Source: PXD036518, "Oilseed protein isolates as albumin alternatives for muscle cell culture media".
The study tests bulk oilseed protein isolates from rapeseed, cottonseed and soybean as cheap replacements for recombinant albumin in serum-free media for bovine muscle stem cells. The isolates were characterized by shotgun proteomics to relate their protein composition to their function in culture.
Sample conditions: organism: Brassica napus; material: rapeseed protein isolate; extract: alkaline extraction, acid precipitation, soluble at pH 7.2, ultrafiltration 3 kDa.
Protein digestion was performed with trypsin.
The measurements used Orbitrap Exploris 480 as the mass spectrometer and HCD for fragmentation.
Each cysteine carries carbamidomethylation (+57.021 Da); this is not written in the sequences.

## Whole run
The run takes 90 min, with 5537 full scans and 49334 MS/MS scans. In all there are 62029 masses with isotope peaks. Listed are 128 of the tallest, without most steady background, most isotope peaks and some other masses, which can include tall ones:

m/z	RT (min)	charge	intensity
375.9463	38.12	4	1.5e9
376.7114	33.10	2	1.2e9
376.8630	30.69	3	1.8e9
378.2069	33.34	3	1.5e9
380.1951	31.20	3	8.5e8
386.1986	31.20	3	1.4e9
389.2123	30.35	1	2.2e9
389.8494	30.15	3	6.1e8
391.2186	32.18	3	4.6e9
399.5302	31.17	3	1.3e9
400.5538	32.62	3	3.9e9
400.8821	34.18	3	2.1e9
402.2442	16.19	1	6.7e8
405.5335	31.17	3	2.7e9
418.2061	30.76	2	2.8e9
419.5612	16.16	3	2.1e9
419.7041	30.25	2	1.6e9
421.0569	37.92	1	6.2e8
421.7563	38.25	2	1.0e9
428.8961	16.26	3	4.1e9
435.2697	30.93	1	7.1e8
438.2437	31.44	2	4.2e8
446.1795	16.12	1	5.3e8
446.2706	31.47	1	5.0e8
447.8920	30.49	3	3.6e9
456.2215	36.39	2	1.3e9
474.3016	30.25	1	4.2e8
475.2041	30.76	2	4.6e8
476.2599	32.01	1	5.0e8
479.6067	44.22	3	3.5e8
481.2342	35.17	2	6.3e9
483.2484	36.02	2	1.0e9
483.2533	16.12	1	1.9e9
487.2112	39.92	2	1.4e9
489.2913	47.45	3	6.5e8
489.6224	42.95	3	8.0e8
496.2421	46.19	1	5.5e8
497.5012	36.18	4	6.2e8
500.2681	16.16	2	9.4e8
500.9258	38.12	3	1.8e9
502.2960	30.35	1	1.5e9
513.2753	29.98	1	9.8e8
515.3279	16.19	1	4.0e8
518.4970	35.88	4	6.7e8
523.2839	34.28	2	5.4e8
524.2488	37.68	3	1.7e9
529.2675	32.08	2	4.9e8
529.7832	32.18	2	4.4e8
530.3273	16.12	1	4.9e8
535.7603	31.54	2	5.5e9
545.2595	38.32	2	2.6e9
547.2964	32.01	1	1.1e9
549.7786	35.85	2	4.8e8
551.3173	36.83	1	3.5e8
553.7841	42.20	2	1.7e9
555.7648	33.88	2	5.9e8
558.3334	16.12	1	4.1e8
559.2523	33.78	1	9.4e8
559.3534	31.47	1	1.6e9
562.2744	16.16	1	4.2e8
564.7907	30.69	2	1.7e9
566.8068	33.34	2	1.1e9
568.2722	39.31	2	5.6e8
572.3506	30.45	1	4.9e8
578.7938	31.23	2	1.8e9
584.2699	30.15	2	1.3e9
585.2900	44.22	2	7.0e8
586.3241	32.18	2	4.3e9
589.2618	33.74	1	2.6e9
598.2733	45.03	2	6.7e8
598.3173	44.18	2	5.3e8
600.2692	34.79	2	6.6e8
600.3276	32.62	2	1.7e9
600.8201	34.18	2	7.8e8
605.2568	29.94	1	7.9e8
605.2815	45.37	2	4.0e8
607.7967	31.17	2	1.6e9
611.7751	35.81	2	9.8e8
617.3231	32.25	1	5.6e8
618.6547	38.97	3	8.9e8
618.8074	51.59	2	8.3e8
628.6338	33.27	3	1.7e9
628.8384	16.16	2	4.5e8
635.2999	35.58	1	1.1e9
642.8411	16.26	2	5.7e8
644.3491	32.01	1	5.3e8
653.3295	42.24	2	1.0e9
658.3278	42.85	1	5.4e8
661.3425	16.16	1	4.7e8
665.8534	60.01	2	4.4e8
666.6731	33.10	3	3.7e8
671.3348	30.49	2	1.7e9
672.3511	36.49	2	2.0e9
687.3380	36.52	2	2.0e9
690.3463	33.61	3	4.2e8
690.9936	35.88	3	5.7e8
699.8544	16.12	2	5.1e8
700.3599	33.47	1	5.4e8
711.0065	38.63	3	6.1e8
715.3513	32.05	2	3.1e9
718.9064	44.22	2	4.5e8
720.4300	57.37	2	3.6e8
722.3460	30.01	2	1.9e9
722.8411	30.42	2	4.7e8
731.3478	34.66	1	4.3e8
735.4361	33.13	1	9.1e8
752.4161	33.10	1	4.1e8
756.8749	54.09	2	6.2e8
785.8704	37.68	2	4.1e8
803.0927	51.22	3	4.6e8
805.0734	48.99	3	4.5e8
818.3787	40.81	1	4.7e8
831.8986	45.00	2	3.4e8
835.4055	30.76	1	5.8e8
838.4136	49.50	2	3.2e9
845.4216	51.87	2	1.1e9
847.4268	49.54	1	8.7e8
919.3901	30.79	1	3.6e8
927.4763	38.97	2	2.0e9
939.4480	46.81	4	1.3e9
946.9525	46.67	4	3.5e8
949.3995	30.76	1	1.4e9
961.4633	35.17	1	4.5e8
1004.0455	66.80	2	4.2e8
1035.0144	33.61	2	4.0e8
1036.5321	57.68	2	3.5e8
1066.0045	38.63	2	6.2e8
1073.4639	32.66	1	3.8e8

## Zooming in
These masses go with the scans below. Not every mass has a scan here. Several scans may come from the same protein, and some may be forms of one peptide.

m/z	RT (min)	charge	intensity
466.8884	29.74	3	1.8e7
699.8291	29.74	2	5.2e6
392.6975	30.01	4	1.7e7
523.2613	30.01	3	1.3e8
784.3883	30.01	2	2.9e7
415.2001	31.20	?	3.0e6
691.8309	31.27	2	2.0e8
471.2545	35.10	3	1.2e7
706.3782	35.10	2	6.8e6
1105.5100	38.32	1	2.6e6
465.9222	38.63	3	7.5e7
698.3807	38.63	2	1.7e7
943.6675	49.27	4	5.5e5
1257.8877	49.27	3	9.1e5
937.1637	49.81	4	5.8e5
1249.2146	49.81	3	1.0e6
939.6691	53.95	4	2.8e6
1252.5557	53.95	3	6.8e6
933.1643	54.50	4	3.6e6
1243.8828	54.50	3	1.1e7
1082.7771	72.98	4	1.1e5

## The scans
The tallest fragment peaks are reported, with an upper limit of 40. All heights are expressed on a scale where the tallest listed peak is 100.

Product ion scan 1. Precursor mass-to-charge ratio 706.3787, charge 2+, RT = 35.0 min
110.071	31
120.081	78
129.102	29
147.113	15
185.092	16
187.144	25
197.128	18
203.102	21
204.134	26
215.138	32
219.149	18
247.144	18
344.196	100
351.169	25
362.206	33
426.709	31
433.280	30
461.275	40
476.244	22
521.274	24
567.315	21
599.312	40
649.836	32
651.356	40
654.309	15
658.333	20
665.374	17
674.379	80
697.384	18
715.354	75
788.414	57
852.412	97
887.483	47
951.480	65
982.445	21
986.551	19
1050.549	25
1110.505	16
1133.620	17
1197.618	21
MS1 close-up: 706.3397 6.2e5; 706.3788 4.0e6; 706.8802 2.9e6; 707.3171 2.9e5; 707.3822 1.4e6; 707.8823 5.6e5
Candidates:
1. LTFVVHGHGLM[+15.9949]GK	near certain, 99%
Protein: a variant or close relative of Cruciferin CRU4 (CRU4, P33522)
Assigned peaks:
110.071: Imm-H
120.081: Imm-F
129.102: y1-H2O
147.113: y1
187.144: a2
197.128: b2-H2O
204.134: y2
215.138: b2
219.149: int. FV-CO
247.144: int. FV
344.196: b3-H2O
351.169: y3
362.206: b3
426.709: y8^2
433.280: a4
461.275: b4
476.244: y9^2
521.274: y5
567.315: y11-CH4SO^2
599.312: y11^2
649.836: y12^2
651.356: y7-CH4SO
658.333: y6
674.379: parent-CH4SO^2
715.354: y7
788.414: y8-CH4SO
852.412: y8
887.483: y9-CH4SO
951.480: y9
986.551: y10-CH4SO
1050.549: y10
1133.620: y11-CH4SO
1197.618: y11

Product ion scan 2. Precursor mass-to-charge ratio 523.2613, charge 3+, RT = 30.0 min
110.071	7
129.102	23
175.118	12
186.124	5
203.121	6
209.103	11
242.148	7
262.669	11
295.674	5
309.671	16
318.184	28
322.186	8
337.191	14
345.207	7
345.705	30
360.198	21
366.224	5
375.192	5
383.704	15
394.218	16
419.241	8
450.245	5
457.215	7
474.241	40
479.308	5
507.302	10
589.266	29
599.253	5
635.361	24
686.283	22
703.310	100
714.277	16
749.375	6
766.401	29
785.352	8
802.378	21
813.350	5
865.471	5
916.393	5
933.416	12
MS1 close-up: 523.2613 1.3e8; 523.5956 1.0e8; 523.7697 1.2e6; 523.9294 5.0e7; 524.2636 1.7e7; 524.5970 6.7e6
Candidates:
1. GKAHIQMVNDNGQR	near certain, 99%
Protein: a variant or close relative of Cruciferin CRU4 (CRU4, P33522)
Assigned peaks:
110.071: Imm-H
175.118: y1
186.124: b2
209.103: int. AH
242.148: int. IQ
309.671: b6-NH3^2
318.184: b6^2
322.186: int. AHI
360.198: y3
366.224: a4
375.192: b7-NH3^2
383.704: b7^2
394.218: b4
450.245: int. AHIQ
457.215: y4-NH3
474.241: y4
479.308: a5
507.302: b5
589.266: y5
635.361: b6
686.283: y6-NH3
703.310: y6
749.375: b7-NH3
766.401: b7
785.352: y7-NH3
802.378: y7
865.471: b8
916.393: y8-NH3
933.416: y8

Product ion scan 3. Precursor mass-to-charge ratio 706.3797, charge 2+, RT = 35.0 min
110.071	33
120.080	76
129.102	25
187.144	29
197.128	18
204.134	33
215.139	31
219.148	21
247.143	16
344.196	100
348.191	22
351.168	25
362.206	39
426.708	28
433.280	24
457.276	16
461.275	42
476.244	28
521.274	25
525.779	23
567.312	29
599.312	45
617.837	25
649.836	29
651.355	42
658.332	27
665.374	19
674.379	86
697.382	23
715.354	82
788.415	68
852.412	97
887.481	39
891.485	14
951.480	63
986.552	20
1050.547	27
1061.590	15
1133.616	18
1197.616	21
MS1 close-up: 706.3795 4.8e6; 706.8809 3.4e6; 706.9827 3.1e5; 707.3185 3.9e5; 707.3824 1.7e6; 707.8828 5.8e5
The same precursor as scan 1 and at about the same time. The peaks in common include scan 1's y8, y8^2, y9, y9^2, y10, y11, y11^2 and y12^2.
Candidates:
1. LTFVVHGHGLM[+15.9949]GK	near certain, 99%
Protein: a variant or close relative of Cruciferin CRU4 (CRU4, P33522)
Assigned peaks:
110.071: Imm-H
120.080: Imm-F
129.102: y1-H2O
187.144: a2
197.128: b2-H2O
204.134: y2
215.139: b2
219.148: int. FV-CO
247.143: int. FV
344.196: b3-H2O
348.191: int. TFV
351.168: y3
362.206: b3
426.708: y8^2
433.280: a4
457.276: y5-CH4SO
461.275: b4
476.244: y9^2
521.274: y5
525.779: y10^2
567.312: y11-CH4SO^2
599.312: y11^2
617.837: y12-CH4SO^2
649.836: y12^2
651.355: y7-CH4SO
658.332: y6
674.379: parent-CH4SO^2
715.354: y7
788.415: y8-CH4SO
852.412: y8
887.481: y9-CH4SO
891.485: b8
951.480: y9
986.552: y10-CH4SO
1050.547: y10
1061.590: b10
1133.616: y11-CH4SO
1197.616: y11

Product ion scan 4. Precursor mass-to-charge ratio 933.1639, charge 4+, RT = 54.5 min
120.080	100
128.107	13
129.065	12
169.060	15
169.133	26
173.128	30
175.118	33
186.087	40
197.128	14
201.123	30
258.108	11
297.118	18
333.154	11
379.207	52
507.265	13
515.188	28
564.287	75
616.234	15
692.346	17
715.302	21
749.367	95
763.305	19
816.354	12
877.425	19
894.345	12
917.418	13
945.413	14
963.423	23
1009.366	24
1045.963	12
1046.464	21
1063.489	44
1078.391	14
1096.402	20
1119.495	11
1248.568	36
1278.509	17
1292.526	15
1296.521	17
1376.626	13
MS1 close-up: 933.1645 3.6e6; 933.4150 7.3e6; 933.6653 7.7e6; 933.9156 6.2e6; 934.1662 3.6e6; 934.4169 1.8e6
Candidates:
1. VTPGCAETFMDSPVFGQGQSQEQGQEGQGQGQGFR	near certain, 99%
Protein: a variant or close relative of Cruciferin CRU4 (CRU4, P33522)
Assigned peaks:
120.080: Imm-F
169.133: int. PV-CO
173.128: a2
175.118: y1
186.087: int. GQ
197.128: int. PV
201.123: b2
258.108: int. QE
333.154: int. FGQ
379.207: y3
507.265: y4
515.188: int. PGCAE
564.287: y5
616.234: int. PGCAET
692.346: y6
715.302: b7
749.367: y7
816.354: b8
877.425: y8
917.418: y9-NH3
945.413: b9-H2O
963.423: b9
1045.963: y20^2
1046.464: y10-NH3
1063.489: y10
1119.495: y21^2
1248.568: y12
1278.509: b12-H2O
1296.521: b12
1376.626: y13

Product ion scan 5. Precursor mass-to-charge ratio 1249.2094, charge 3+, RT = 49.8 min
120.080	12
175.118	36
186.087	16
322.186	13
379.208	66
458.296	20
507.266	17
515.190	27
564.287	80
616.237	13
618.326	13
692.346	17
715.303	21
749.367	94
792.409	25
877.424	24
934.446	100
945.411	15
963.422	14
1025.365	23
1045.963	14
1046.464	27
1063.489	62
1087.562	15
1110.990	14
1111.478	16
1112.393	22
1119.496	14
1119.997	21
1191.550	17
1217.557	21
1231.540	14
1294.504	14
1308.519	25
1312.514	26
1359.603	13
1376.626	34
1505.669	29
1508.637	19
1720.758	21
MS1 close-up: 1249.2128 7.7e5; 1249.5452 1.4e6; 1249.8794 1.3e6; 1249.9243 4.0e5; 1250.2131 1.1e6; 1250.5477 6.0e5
Compared with scan 4, this peptide measures about 15.98 Da heavier. Shared peaks include scan 4's y5, y6, y7, y8, y10, y13, y20^2 and y21^2. Shifted by that mass: that scan's b12 to 1312.514.
Candidates:
1. VTPGCAETFM[+15.9949]DSPVFGQGQSQEQGQEGQGQGQGFR	near certain, 99%
Protein: a variant or close relative of Cruciferin CRU4 (CRU4, P33522)
Assigned peaks:
120.080: Imm-F
175.118: y1
186.087: int. GQ
322.186: y2
379.208: y3
507.266: y4
515.190: int. PGCAE
564.287: y5
616.237: int. PGCAET
692.346: y6
715.303: b7
749.367: y7
877.424: y8
934.446: y9
945.411: b9-H2O
963.422: b9
1045.963: y20^2
1046.464: y10-NH3
1063.489: y10
1110.990: y21-NH3^2
1119.496: y21^2
1119.997: y21^2 isotope
1191.550: y11
1217.557: y23^2
1231.540: y12-NH3
1294.504: b12-H2O
1312.514: b12
1359.603: y13-NH3
1376.626: y13
1505.669: y14
1508.637: b14
1720.758: y16

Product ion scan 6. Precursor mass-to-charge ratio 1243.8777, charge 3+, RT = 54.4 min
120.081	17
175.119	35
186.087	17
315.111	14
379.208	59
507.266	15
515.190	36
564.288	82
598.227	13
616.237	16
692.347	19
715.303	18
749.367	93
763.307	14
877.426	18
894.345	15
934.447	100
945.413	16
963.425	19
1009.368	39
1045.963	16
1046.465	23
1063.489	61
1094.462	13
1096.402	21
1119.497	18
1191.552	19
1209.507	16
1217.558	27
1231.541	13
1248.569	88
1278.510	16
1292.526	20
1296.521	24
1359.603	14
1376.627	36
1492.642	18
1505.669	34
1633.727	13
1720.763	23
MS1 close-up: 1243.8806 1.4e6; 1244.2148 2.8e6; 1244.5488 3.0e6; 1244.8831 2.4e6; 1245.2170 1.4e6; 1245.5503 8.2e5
The same neutral mass as scan 4, at another charge and at about the same time. The peaks in common include scan 4's y6, y7, y8, y10, y12, y13, y20^2 and y21^2.
Candidates:
1. VTPGCAETFMDSPVFGQGQSQEQGQEGQGQGQGFR	near certain, 99%
Protein: a variant or close relative of Cruciferin CRU4 (CRU4, P33522)
Assigned peaks:
120.081: Imm-F
175.119: y1
186.087: int. GQ
315.111: int. PGC
379.208: y3
507.266: y4
515.190: int. PGCAE
564.288: y5
616.237: int. PGCAET
692.347: y6
715.303: b7
749.367: y7
877.426: y8
934.447: y9
945.413: b9-H2O
963.425: b9
1045.963: y20^2
1046.465: y10-NH3
1063.489: y10
1094.462: b10
1119.497: y21^2
1191.552: y11
1217.558: y23^2
1231.541: y12-NH3
1248.569: y12
1278.510: b12-H2O
1296.521: b12
1359.603: y13-NH3
1376.627: y13
1492.642: b14
1505.669: y14
1633.727: y15
1720.763: y16

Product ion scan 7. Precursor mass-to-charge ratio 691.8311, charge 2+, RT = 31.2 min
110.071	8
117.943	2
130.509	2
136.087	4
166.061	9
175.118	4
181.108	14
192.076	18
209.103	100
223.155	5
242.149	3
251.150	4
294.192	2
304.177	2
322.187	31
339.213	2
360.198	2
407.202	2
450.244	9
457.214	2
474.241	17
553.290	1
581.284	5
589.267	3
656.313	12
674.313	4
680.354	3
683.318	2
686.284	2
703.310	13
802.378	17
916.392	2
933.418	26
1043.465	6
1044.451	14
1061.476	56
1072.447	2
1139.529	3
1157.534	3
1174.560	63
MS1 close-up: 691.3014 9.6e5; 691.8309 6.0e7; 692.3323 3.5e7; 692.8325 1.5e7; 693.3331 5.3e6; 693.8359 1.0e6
Relative to scan 2, this peptide measures about 185.11 Da lighter. Recurring here: scan 2's y1, y3, y4, y5, y6, y7 and y8. Shifted by that mass: scan 2's b4 to 209.103 (b2 here), b5 to 322.187 (b3 here), b6 to 450.244 (b4 here), b7 to 581.284 (b5 here), b8 to 680.354 (b6 here).
Candidates:
1. AHIQMVNDNGQR	near certain, 99%
Protein: a variant or close relative of Cruciferin CRU4 (CRU4, P33522)
Assigned peaks:
110.071: Imm-H
175.118: y1
181.108: a2
209.103: b2
223.155: int. HI-CO
242.149: int. IQ
251.150: int. HI
294.192: a3
304.177: b3-H2O
322.187: b3
360.198: y3
450.244: b4
457.214: y4-NH3
474.241: y4
553.290: a5
581.284: b5
589.267: y5
656.313: y11^2
680.354: b6
683.318: parent-NH3^2
686.284: y6-NH3
703.310: y6
802.378: y7
916.392: y8-NH3
933.418: y8
1043.465: y9-H2O
1044.451: y9-NH3
1061.476: y9
1157.534: y10-NH3
1174.560: y10

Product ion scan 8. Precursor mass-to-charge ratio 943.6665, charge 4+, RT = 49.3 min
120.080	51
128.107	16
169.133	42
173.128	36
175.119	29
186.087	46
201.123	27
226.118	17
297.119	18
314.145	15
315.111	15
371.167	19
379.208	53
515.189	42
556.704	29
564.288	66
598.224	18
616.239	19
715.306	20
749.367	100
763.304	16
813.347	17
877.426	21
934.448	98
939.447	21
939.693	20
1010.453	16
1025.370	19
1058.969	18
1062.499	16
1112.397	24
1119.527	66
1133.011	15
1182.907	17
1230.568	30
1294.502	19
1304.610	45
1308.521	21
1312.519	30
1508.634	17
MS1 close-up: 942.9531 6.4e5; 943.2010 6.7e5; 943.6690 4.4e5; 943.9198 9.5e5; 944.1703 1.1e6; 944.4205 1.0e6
Candidates:
1. VTPGCAETFM[+15.9949]DSPVFGQGQGQEQGQGQGQGQGQGFR	very likely, 90%
Protein: a variant or close relative of Cruciferin CRU4 (CRU4, P33522)
Assigned peaks:
120.080: Imm-F
173.128: a2
175.119: y1
186.087: int. GQ
201.123: b2
314.145: int. QGQ
315.111: int. PGC
371.167: int. GQGQ
379.208: y3
515.189: int. PGCAE
564.288: y5
616.239: int. PGCAET
715.306: b7
749.367: y7
877.426: y8
934.448: y9
1058.969: y21^2
1062.499: y10
1119.527: y11
1230.568: y24^2
1294.502: b12-H2O
1304.610: y13
1312.519: b12
1508.634: b14

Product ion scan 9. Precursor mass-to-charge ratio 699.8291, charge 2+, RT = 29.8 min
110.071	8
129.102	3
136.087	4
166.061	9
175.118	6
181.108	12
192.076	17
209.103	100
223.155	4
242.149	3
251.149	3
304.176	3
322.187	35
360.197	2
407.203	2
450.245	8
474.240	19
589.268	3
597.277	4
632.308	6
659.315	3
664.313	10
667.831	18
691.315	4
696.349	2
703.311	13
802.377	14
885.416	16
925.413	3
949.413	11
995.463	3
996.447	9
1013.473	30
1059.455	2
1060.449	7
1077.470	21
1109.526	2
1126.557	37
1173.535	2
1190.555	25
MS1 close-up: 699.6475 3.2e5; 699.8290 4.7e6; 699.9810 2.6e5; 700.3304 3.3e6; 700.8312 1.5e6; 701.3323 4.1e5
Compared with scan 7, this peptide measures about 16.00 Da heavier. Recurring here: that scan's b3, b4, y1, y3, y4, y5, y6 and y7. Shifted by that mass: that scan's b5 to 597.277, b6 to 696.349, y8 to 949.413, y9 to 1077.470, y10 to 1190.555.
Candidates:
1. AHIQM[+15.9949]VNDNGQR	near certain, 99%
Protein: a variant or close relative of Cruciferin CRU4 (CRU4, P33522)
Assigned peaks:
110.071: Imm-H
175.118: y1
181.108: a2
209.103: b2
223.155: int. HI-CO
242.149: int. IQ
251.149: int. HI
304.176: b3-H2O
322.187: b3
360.197: y3
450.245: b4
474.240: y4
589.268: y5
597.277: b5
632.308: y11-CH4SO^2
664.313: y11^2
667.831: parent-CH4SO^2
691.315: parent-NH3^2
696.349: b6
703.311: y6
802.377: y7
885.416: y8-CH4SO
925.413: b8
949.413: y8
1013.473: y9-CH4SO
1059.455: y9-H2O
1060.449: y9-NH3
1077.470: y9
1126.557: y10-CH4SO
1173.535: y10-NH3
1190.555: y10

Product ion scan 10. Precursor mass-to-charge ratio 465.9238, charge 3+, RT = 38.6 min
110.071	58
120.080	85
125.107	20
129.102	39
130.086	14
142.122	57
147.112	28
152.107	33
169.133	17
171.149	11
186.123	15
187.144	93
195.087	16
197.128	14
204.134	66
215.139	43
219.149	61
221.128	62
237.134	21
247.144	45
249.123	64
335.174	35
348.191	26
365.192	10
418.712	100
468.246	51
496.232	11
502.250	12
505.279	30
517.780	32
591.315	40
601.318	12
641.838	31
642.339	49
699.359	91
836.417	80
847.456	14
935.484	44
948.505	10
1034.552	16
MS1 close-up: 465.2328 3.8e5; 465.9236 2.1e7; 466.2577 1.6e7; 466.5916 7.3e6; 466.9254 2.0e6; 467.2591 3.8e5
Relative to scan 1, this peptide measures about 15.99 Da lighter. The peaks in common include scan 1's b2, y1 and y2. Moved by the same mass: scan 1's y3 to 335.174, y5 to 505.279, y6 to 642.339, y7 to 699.359, y8 to 836.417.
Candidates:
1. LTFVVHGHGLMGK	near certain, 99%
Protein: a variant or close relative of Cruciferin CRU4 (CRU4, P33522)
Assigned peaks:
110.071: Imm-H
120.080: Imm-F
129.102: y1-H2O
130.086: y1-NH3
147.112: y1
186.123: y2-H2O
187.144: a2
195.087: int. HG
197.128: b2-H2O
204.134: y2
215.139: b2
219.149: int. FV-CO
221.128: int. TF-CO
237.134: int. VH
247.144: int. FV
249.123: int. TF
335.174: y3
348.191: int. TFV
365.192: int. GHGL
418.712: y8^2
468.246: y9^2
505.279: y5
517.780: y10^2
591.315: y11^2
641.838: y12^2
642.339: y6
699.359: y7
836.417: y8
935.484: y9
948.505: b9
1034.552: y10

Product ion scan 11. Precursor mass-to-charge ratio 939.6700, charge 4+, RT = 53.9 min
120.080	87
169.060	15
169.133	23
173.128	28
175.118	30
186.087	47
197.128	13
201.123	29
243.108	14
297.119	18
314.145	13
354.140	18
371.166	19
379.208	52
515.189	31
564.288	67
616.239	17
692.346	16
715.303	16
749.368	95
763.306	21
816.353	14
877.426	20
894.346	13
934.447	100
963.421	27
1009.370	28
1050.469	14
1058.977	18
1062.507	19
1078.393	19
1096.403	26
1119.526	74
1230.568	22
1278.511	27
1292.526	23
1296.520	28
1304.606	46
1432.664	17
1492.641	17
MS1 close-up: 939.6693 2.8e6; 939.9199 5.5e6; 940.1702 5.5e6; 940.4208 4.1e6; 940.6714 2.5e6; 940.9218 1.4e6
Relative to scan 8, the neutral mass is about 15.99 Da lighter. Recurring here: scan 8's y7, y8, y9, y10, y11, y13, y21^2 and y24^2. Moved by the same mass: scan 8's b12 to 1296.520, b14 to 1492.641.
Candidates:
1. VTPGCAETFMDSPVFGQGQGQEQGQGQGQGQGQGFR	near certain, 99%
Protein: a variant or close relative of Cruciferin CRU4 (CRU4, P33522)
Assigned peaks:
120.080: Imm-F
169.133: int. PV-CO
173.128: a2
175.118: y1
186.087: int. GQ
197.128: int. PV
201.123: b2
243.108: int. GQG
314.145: int. QGQ
371.166: int. GQGQ
379.208: y3
515.189: int. PGCAE
564.288: y5
616.239: int. PGCAET
692.346: y6
715.303: b7
749.368: y7
816.353: b8
877.426: y8
934.447: y9
963.421: b9
1050.469: y21-NH3^2
1058.977: y21^2
1062.507: y10
1119.526: y11
1230.568: y24^2
1278.511: b12-H2O
1296.520: b12
1304.606: y13
1432.664: y14
1492.641: b14

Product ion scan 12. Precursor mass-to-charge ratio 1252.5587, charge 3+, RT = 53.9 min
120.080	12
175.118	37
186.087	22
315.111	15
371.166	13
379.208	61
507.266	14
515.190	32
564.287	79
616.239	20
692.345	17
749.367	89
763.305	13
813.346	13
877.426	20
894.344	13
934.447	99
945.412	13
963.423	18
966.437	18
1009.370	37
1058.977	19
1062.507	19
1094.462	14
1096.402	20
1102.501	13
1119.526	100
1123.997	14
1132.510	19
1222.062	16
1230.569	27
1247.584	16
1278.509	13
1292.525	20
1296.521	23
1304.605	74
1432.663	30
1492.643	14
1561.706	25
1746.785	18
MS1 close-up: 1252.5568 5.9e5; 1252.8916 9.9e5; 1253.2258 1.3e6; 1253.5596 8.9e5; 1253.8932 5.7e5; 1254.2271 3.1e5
The same neutral mass as scan 11, at another charge and at about the same time. Shared peaks include that scan's y8, y9, y10, y11, y13, y14, y21^2 and y24^2.
Candidates:
1. VTPGCAETFMDSPVFGQGQGQEQGQGQGQGQGQGFR	near certain, 99%
Protein: a variant or close relative of Cruciferin CRU4 (CRU4, P33522)
Assigned peaks:
120.080: Imm-F
175.118: y1
186.087: int. GQ
315.111: int. PGC
371.166: int. GQGQ
379.208: y3
507.266: y4
515.190: int. PGCAE
564.287: y5
616.239: int. PGCAET
692.345: y6
749.367: y7
877.426: y8
934.447: y9
945.412: b9-H2O
963.423: b9
966.437: y19^2
1058.977: y21^2
1062.507: y10
1094.462: b10
1102.501: y11-NH3
1119.526: y11
1123.997: y22-NH3^2
1132.510: y22^2
1222.062: y24-NH3^2
1230.569: y24^2
1247.584: y12
1278.509: b12-H2O
1296.521: b12
1304.605: y13
1432.663: y14
1492.643: b14
1561.706: y15
1746.785: y17

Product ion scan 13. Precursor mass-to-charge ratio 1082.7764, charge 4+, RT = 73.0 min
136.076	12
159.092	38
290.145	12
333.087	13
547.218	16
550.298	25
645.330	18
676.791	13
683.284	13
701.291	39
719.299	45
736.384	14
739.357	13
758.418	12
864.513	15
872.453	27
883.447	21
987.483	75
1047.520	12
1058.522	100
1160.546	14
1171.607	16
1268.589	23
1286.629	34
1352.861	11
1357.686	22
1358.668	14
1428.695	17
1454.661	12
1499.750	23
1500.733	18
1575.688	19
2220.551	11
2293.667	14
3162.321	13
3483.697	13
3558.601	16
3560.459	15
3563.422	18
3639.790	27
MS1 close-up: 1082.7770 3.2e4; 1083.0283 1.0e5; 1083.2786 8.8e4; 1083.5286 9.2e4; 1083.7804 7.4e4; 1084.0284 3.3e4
Candidates:
1. CGDTIATPPGVAQWFYNN[+0.9840]GNEPLILVAAADIAN[+0.9840]NLNQLDR	toss-up, 55%
2. CGDTIATPPGVAQWFYNNGN[+0.9840]EPLILVAAADIAN[+0.9840]NLNQLDR	long shot, 10%
3. CGDTIATPPGVAQWFYN[+0.9840]NGNEPLILVAAADIAN[+0.9840]NLNQLDR	long shot, 10%
4. something unlisted	long shot, 25%
Too few site-determining ions to place the modification firmly.
Protein: a variant or close relative of Cruciferin CRU4 (CRU4, P33522), if the peptide is right
Assigned peaks, taking the likeliest candidate:
136.076: Imm-Y
159.092: Imm-W
290.145: y2
333.087: b3
547.218: b5
550.298: int. PPGVAQ
645.330: y5
701.291: b7-H2O
719.299: b7
758.418: y6
872.453: y7
987.483: y8
1058.522: y9
1171.607: y10
1268.589: b13
1286.629: y11
1357.686: y12
1428.695: y13
1454.661: b14
1499.750: y14

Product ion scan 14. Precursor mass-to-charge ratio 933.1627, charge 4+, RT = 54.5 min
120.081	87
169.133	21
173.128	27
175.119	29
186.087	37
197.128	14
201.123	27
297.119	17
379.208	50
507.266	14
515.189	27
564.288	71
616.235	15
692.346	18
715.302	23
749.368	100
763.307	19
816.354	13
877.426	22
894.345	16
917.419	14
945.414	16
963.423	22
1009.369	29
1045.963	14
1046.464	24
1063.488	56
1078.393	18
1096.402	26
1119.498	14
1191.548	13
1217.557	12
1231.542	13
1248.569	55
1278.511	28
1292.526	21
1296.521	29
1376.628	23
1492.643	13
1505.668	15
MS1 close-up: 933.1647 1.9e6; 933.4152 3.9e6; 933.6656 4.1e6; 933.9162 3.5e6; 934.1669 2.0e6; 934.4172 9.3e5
Same precursor as scan 4 and at about the same time. The peaks in common include scan 4's y6, y7, y8, y10, y12, y13, y20^2 and y21^2.
Candidates:
1. VTPGCAETFMDSPVFGQGQSQEQGQEGQGQGQGFR	near certain, 99%
Protein: a variant or close relative of Cruciferin CRU4 (CRU4, P33522)
Assigned peaks:
120.081: Imm-F
169.133: int. PV-CO
173.128: a2
175.119: y1
186.087: int. GQ
197.128: int. PV
201.123: b2
379.208: y3
507.266: y4
515.189: int. PGCAE
564.288: y5
616.235: int. PGCAET
692.346: y6
715.302: b7
749.368: y7
816.354: b8
877.426: y8
917.419: y9-NH3
945.414: b9-H2O
963.423: b9
1045.963: y20^2
1046.464: y10-NH3
1063.488: y10
1119.498: y21^2
1191.548: y11
1217.557: y23^2
1231.542: y12-NH3
1248.569: y12
1278.511: b12-H2O
1296.521: b12
1376.628: y13
1492.643: b14
1505.668: y14

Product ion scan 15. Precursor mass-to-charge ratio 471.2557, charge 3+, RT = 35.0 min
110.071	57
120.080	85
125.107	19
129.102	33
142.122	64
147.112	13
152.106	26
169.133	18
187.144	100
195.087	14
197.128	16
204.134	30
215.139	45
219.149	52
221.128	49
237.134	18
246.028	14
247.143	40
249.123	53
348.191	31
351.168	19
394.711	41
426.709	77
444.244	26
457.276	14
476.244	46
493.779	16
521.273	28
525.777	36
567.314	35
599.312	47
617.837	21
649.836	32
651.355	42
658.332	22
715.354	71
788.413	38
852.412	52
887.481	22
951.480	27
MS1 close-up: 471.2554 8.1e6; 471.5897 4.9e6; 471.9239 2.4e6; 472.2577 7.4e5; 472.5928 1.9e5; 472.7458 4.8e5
Same neutral mass as scan 3, in a different charge state and at about the same time. The peaks in common include scan 3's y7, y8, y8^2, y9, y9^2, y10^2, y11^2 and y12^2.
Candidates:
1. LTFVVHGHGLM[+15.9949]GK	near certain, 99%
Protein: a variant or close relative of Cruciferin CRU4 (CRU4, P33522)
Assigned peaks:
110.071: Imm-H
120.080: Imm-F
129.102: y1-H2O
147.112: y1
187.144: a2
195.087: int. HG
197.128: b2-H2O
204.134: y2
215.139: b2
219.149: int. FV-CO
221.128: int. TF-CO
237.134: int. VH
247.143: int. FV
249.123: int. TF
348.191: int. TFV
351.168: y3
394.711: y8-CH4SO^2
426.709: y8^2
444.244: y9-CH4SO^2
457.276: y5-CH4SO
476.244: y9^2
493.779: y10-CH4SO^2
521.273: y5
525.777: y10^2
567.314: y11-CH4SO^2
599.312: y11^2
617.837: y12-CH4SO^2
649.836: y12^2
651.355: y7-CH4SO
658.332: y6
715.354: y7
788.413: y8-CH4SO
852.412: y8
887.481: y9-CH4SO
951.480: y9

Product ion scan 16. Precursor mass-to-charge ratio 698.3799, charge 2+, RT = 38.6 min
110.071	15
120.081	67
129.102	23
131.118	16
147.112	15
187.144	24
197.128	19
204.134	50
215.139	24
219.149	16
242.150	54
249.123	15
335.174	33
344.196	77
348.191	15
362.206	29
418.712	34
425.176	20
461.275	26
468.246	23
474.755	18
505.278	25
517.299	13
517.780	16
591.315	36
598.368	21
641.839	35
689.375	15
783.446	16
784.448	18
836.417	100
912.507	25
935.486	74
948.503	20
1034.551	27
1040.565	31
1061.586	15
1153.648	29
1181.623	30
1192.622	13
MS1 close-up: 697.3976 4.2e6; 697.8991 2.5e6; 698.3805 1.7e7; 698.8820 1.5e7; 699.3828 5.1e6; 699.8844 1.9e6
The same neutral mass as scan 10, in a different charge state and at about the same time. Shared peaks include scan 10's y8, y8^2, y9, y9^2, y10, y10^2, y11^2 and y12^2.
Candidates:
1. LTFVVHGHGLMGK	near certain, 99%
Protein: a variant or close relative of Cruciferin CRU4 (CRU4, P33522)
Assigned peaks:
110.071: Imm-H
120.081: Imm-F
129.102: y1-H2O
147.112: y1
187.144: a2
197.128: b2-H2O
204.134: y2
215.139: b2
249.123: int. TF
335.174: y3
344.196: b3-H2O
348.191: int. TFV
362.206: b3
418.712: y8^2
461.275: b4
468.246: y9^2
474.755: b9^2
505.278: y5
517.780: y10^2
591.315: y11^2
641.839: y12^2
689.375: parent-H2O^2
836.417: y8
935.486: y9
948.503: b9
1034.551: y10
1061.586: b10
1181.623: y11
1192.622: b11

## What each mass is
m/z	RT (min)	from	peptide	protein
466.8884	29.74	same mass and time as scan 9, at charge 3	AHIQM[+15.9949]VNDNGQR	a variant or close relative of CRU4
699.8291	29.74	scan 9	AHIQM[+15.9949]VNDNGQR	a variant or close relative of CRU4
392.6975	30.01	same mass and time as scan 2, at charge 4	GKAHIQMVNDNGQR	a variant or close relative of CRU4
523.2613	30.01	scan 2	GKAHIQMVNDNGQR	a variant or close relative of CRU4
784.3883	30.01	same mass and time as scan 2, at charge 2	GKAHIQMVNDNGQR	a variant or close relative of CRU4
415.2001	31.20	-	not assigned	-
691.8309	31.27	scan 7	AHIQMVNDNGQR	a variant or close relative of CRU4
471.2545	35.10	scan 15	LTFVVHGHGLM[+15.9949]GK	a variant or close relative of CRU4
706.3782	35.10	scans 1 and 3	LTFVVHGHGLM[+15.9949]GK	a variant or close relative of CRU4
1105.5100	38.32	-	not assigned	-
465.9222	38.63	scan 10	LTFVVHGHGLMGK	a variant or close relative of CRU4
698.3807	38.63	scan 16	LTFVVHGHGLMGK	a variant or close relative of CRU4
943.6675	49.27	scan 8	VTPGCAETFM[+15.9949]DSPVFGQGQGQEQGQGQGQGQGQGFR	a variant or close relative of CRU4
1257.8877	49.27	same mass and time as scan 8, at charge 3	VTPGCAETFM[+15.9949]DSPVFGQGQGQEQGQGQGQGQGQGFR	a variant or close relative of CRU4
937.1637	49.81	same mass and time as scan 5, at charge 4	VTPGCAETFM[+15.9949]DSPVFGQGQSQEQGQEGQGQGQGFR	a variant or close relative of CRU4
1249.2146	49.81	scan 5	VTPGCAETFM[+15.9949]DSPVFGQGQSQEQGQEGQGQGQGFR	a variant or close relative of CRU4
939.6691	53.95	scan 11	VTPGCAETFMDSPVFGQGQGQEQGQGQGQGQGQGFR	a variant or close relative of CRU4
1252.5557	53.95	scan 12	VTPGCAETFMDSPVFGQGQGQEQGQGQGQGQGQGFR	a variant or close relative of CRU4
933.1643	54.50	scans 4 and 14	VTPGCAETFMDSPVFGQGQSQEQGQEGQGQGQGFR	a variant or close relative of CRU4
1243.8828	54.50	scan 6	VTPGCAETFMDSPVFGQGQSQEQGQEGQGQGQGFR	a variant or close relative of CRU4
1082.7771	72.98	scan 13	CGDTIATPPGVAQWFYNN[+0.9840]GNEPLILVAAADIAN[+0.9840]NLNQLDR (uncertain)	a variant or close relative of CRU4, if the peptide is right

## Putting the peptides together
- Scans 1, 2, 3, 4, 5, 6, 7, 8, 9, 10, 11, 12, 14, 15 and 16: 5 peptides of Cruciferin CRU4 (CRU4, P33522) or of its close relatives. Scan 13 may belong here too.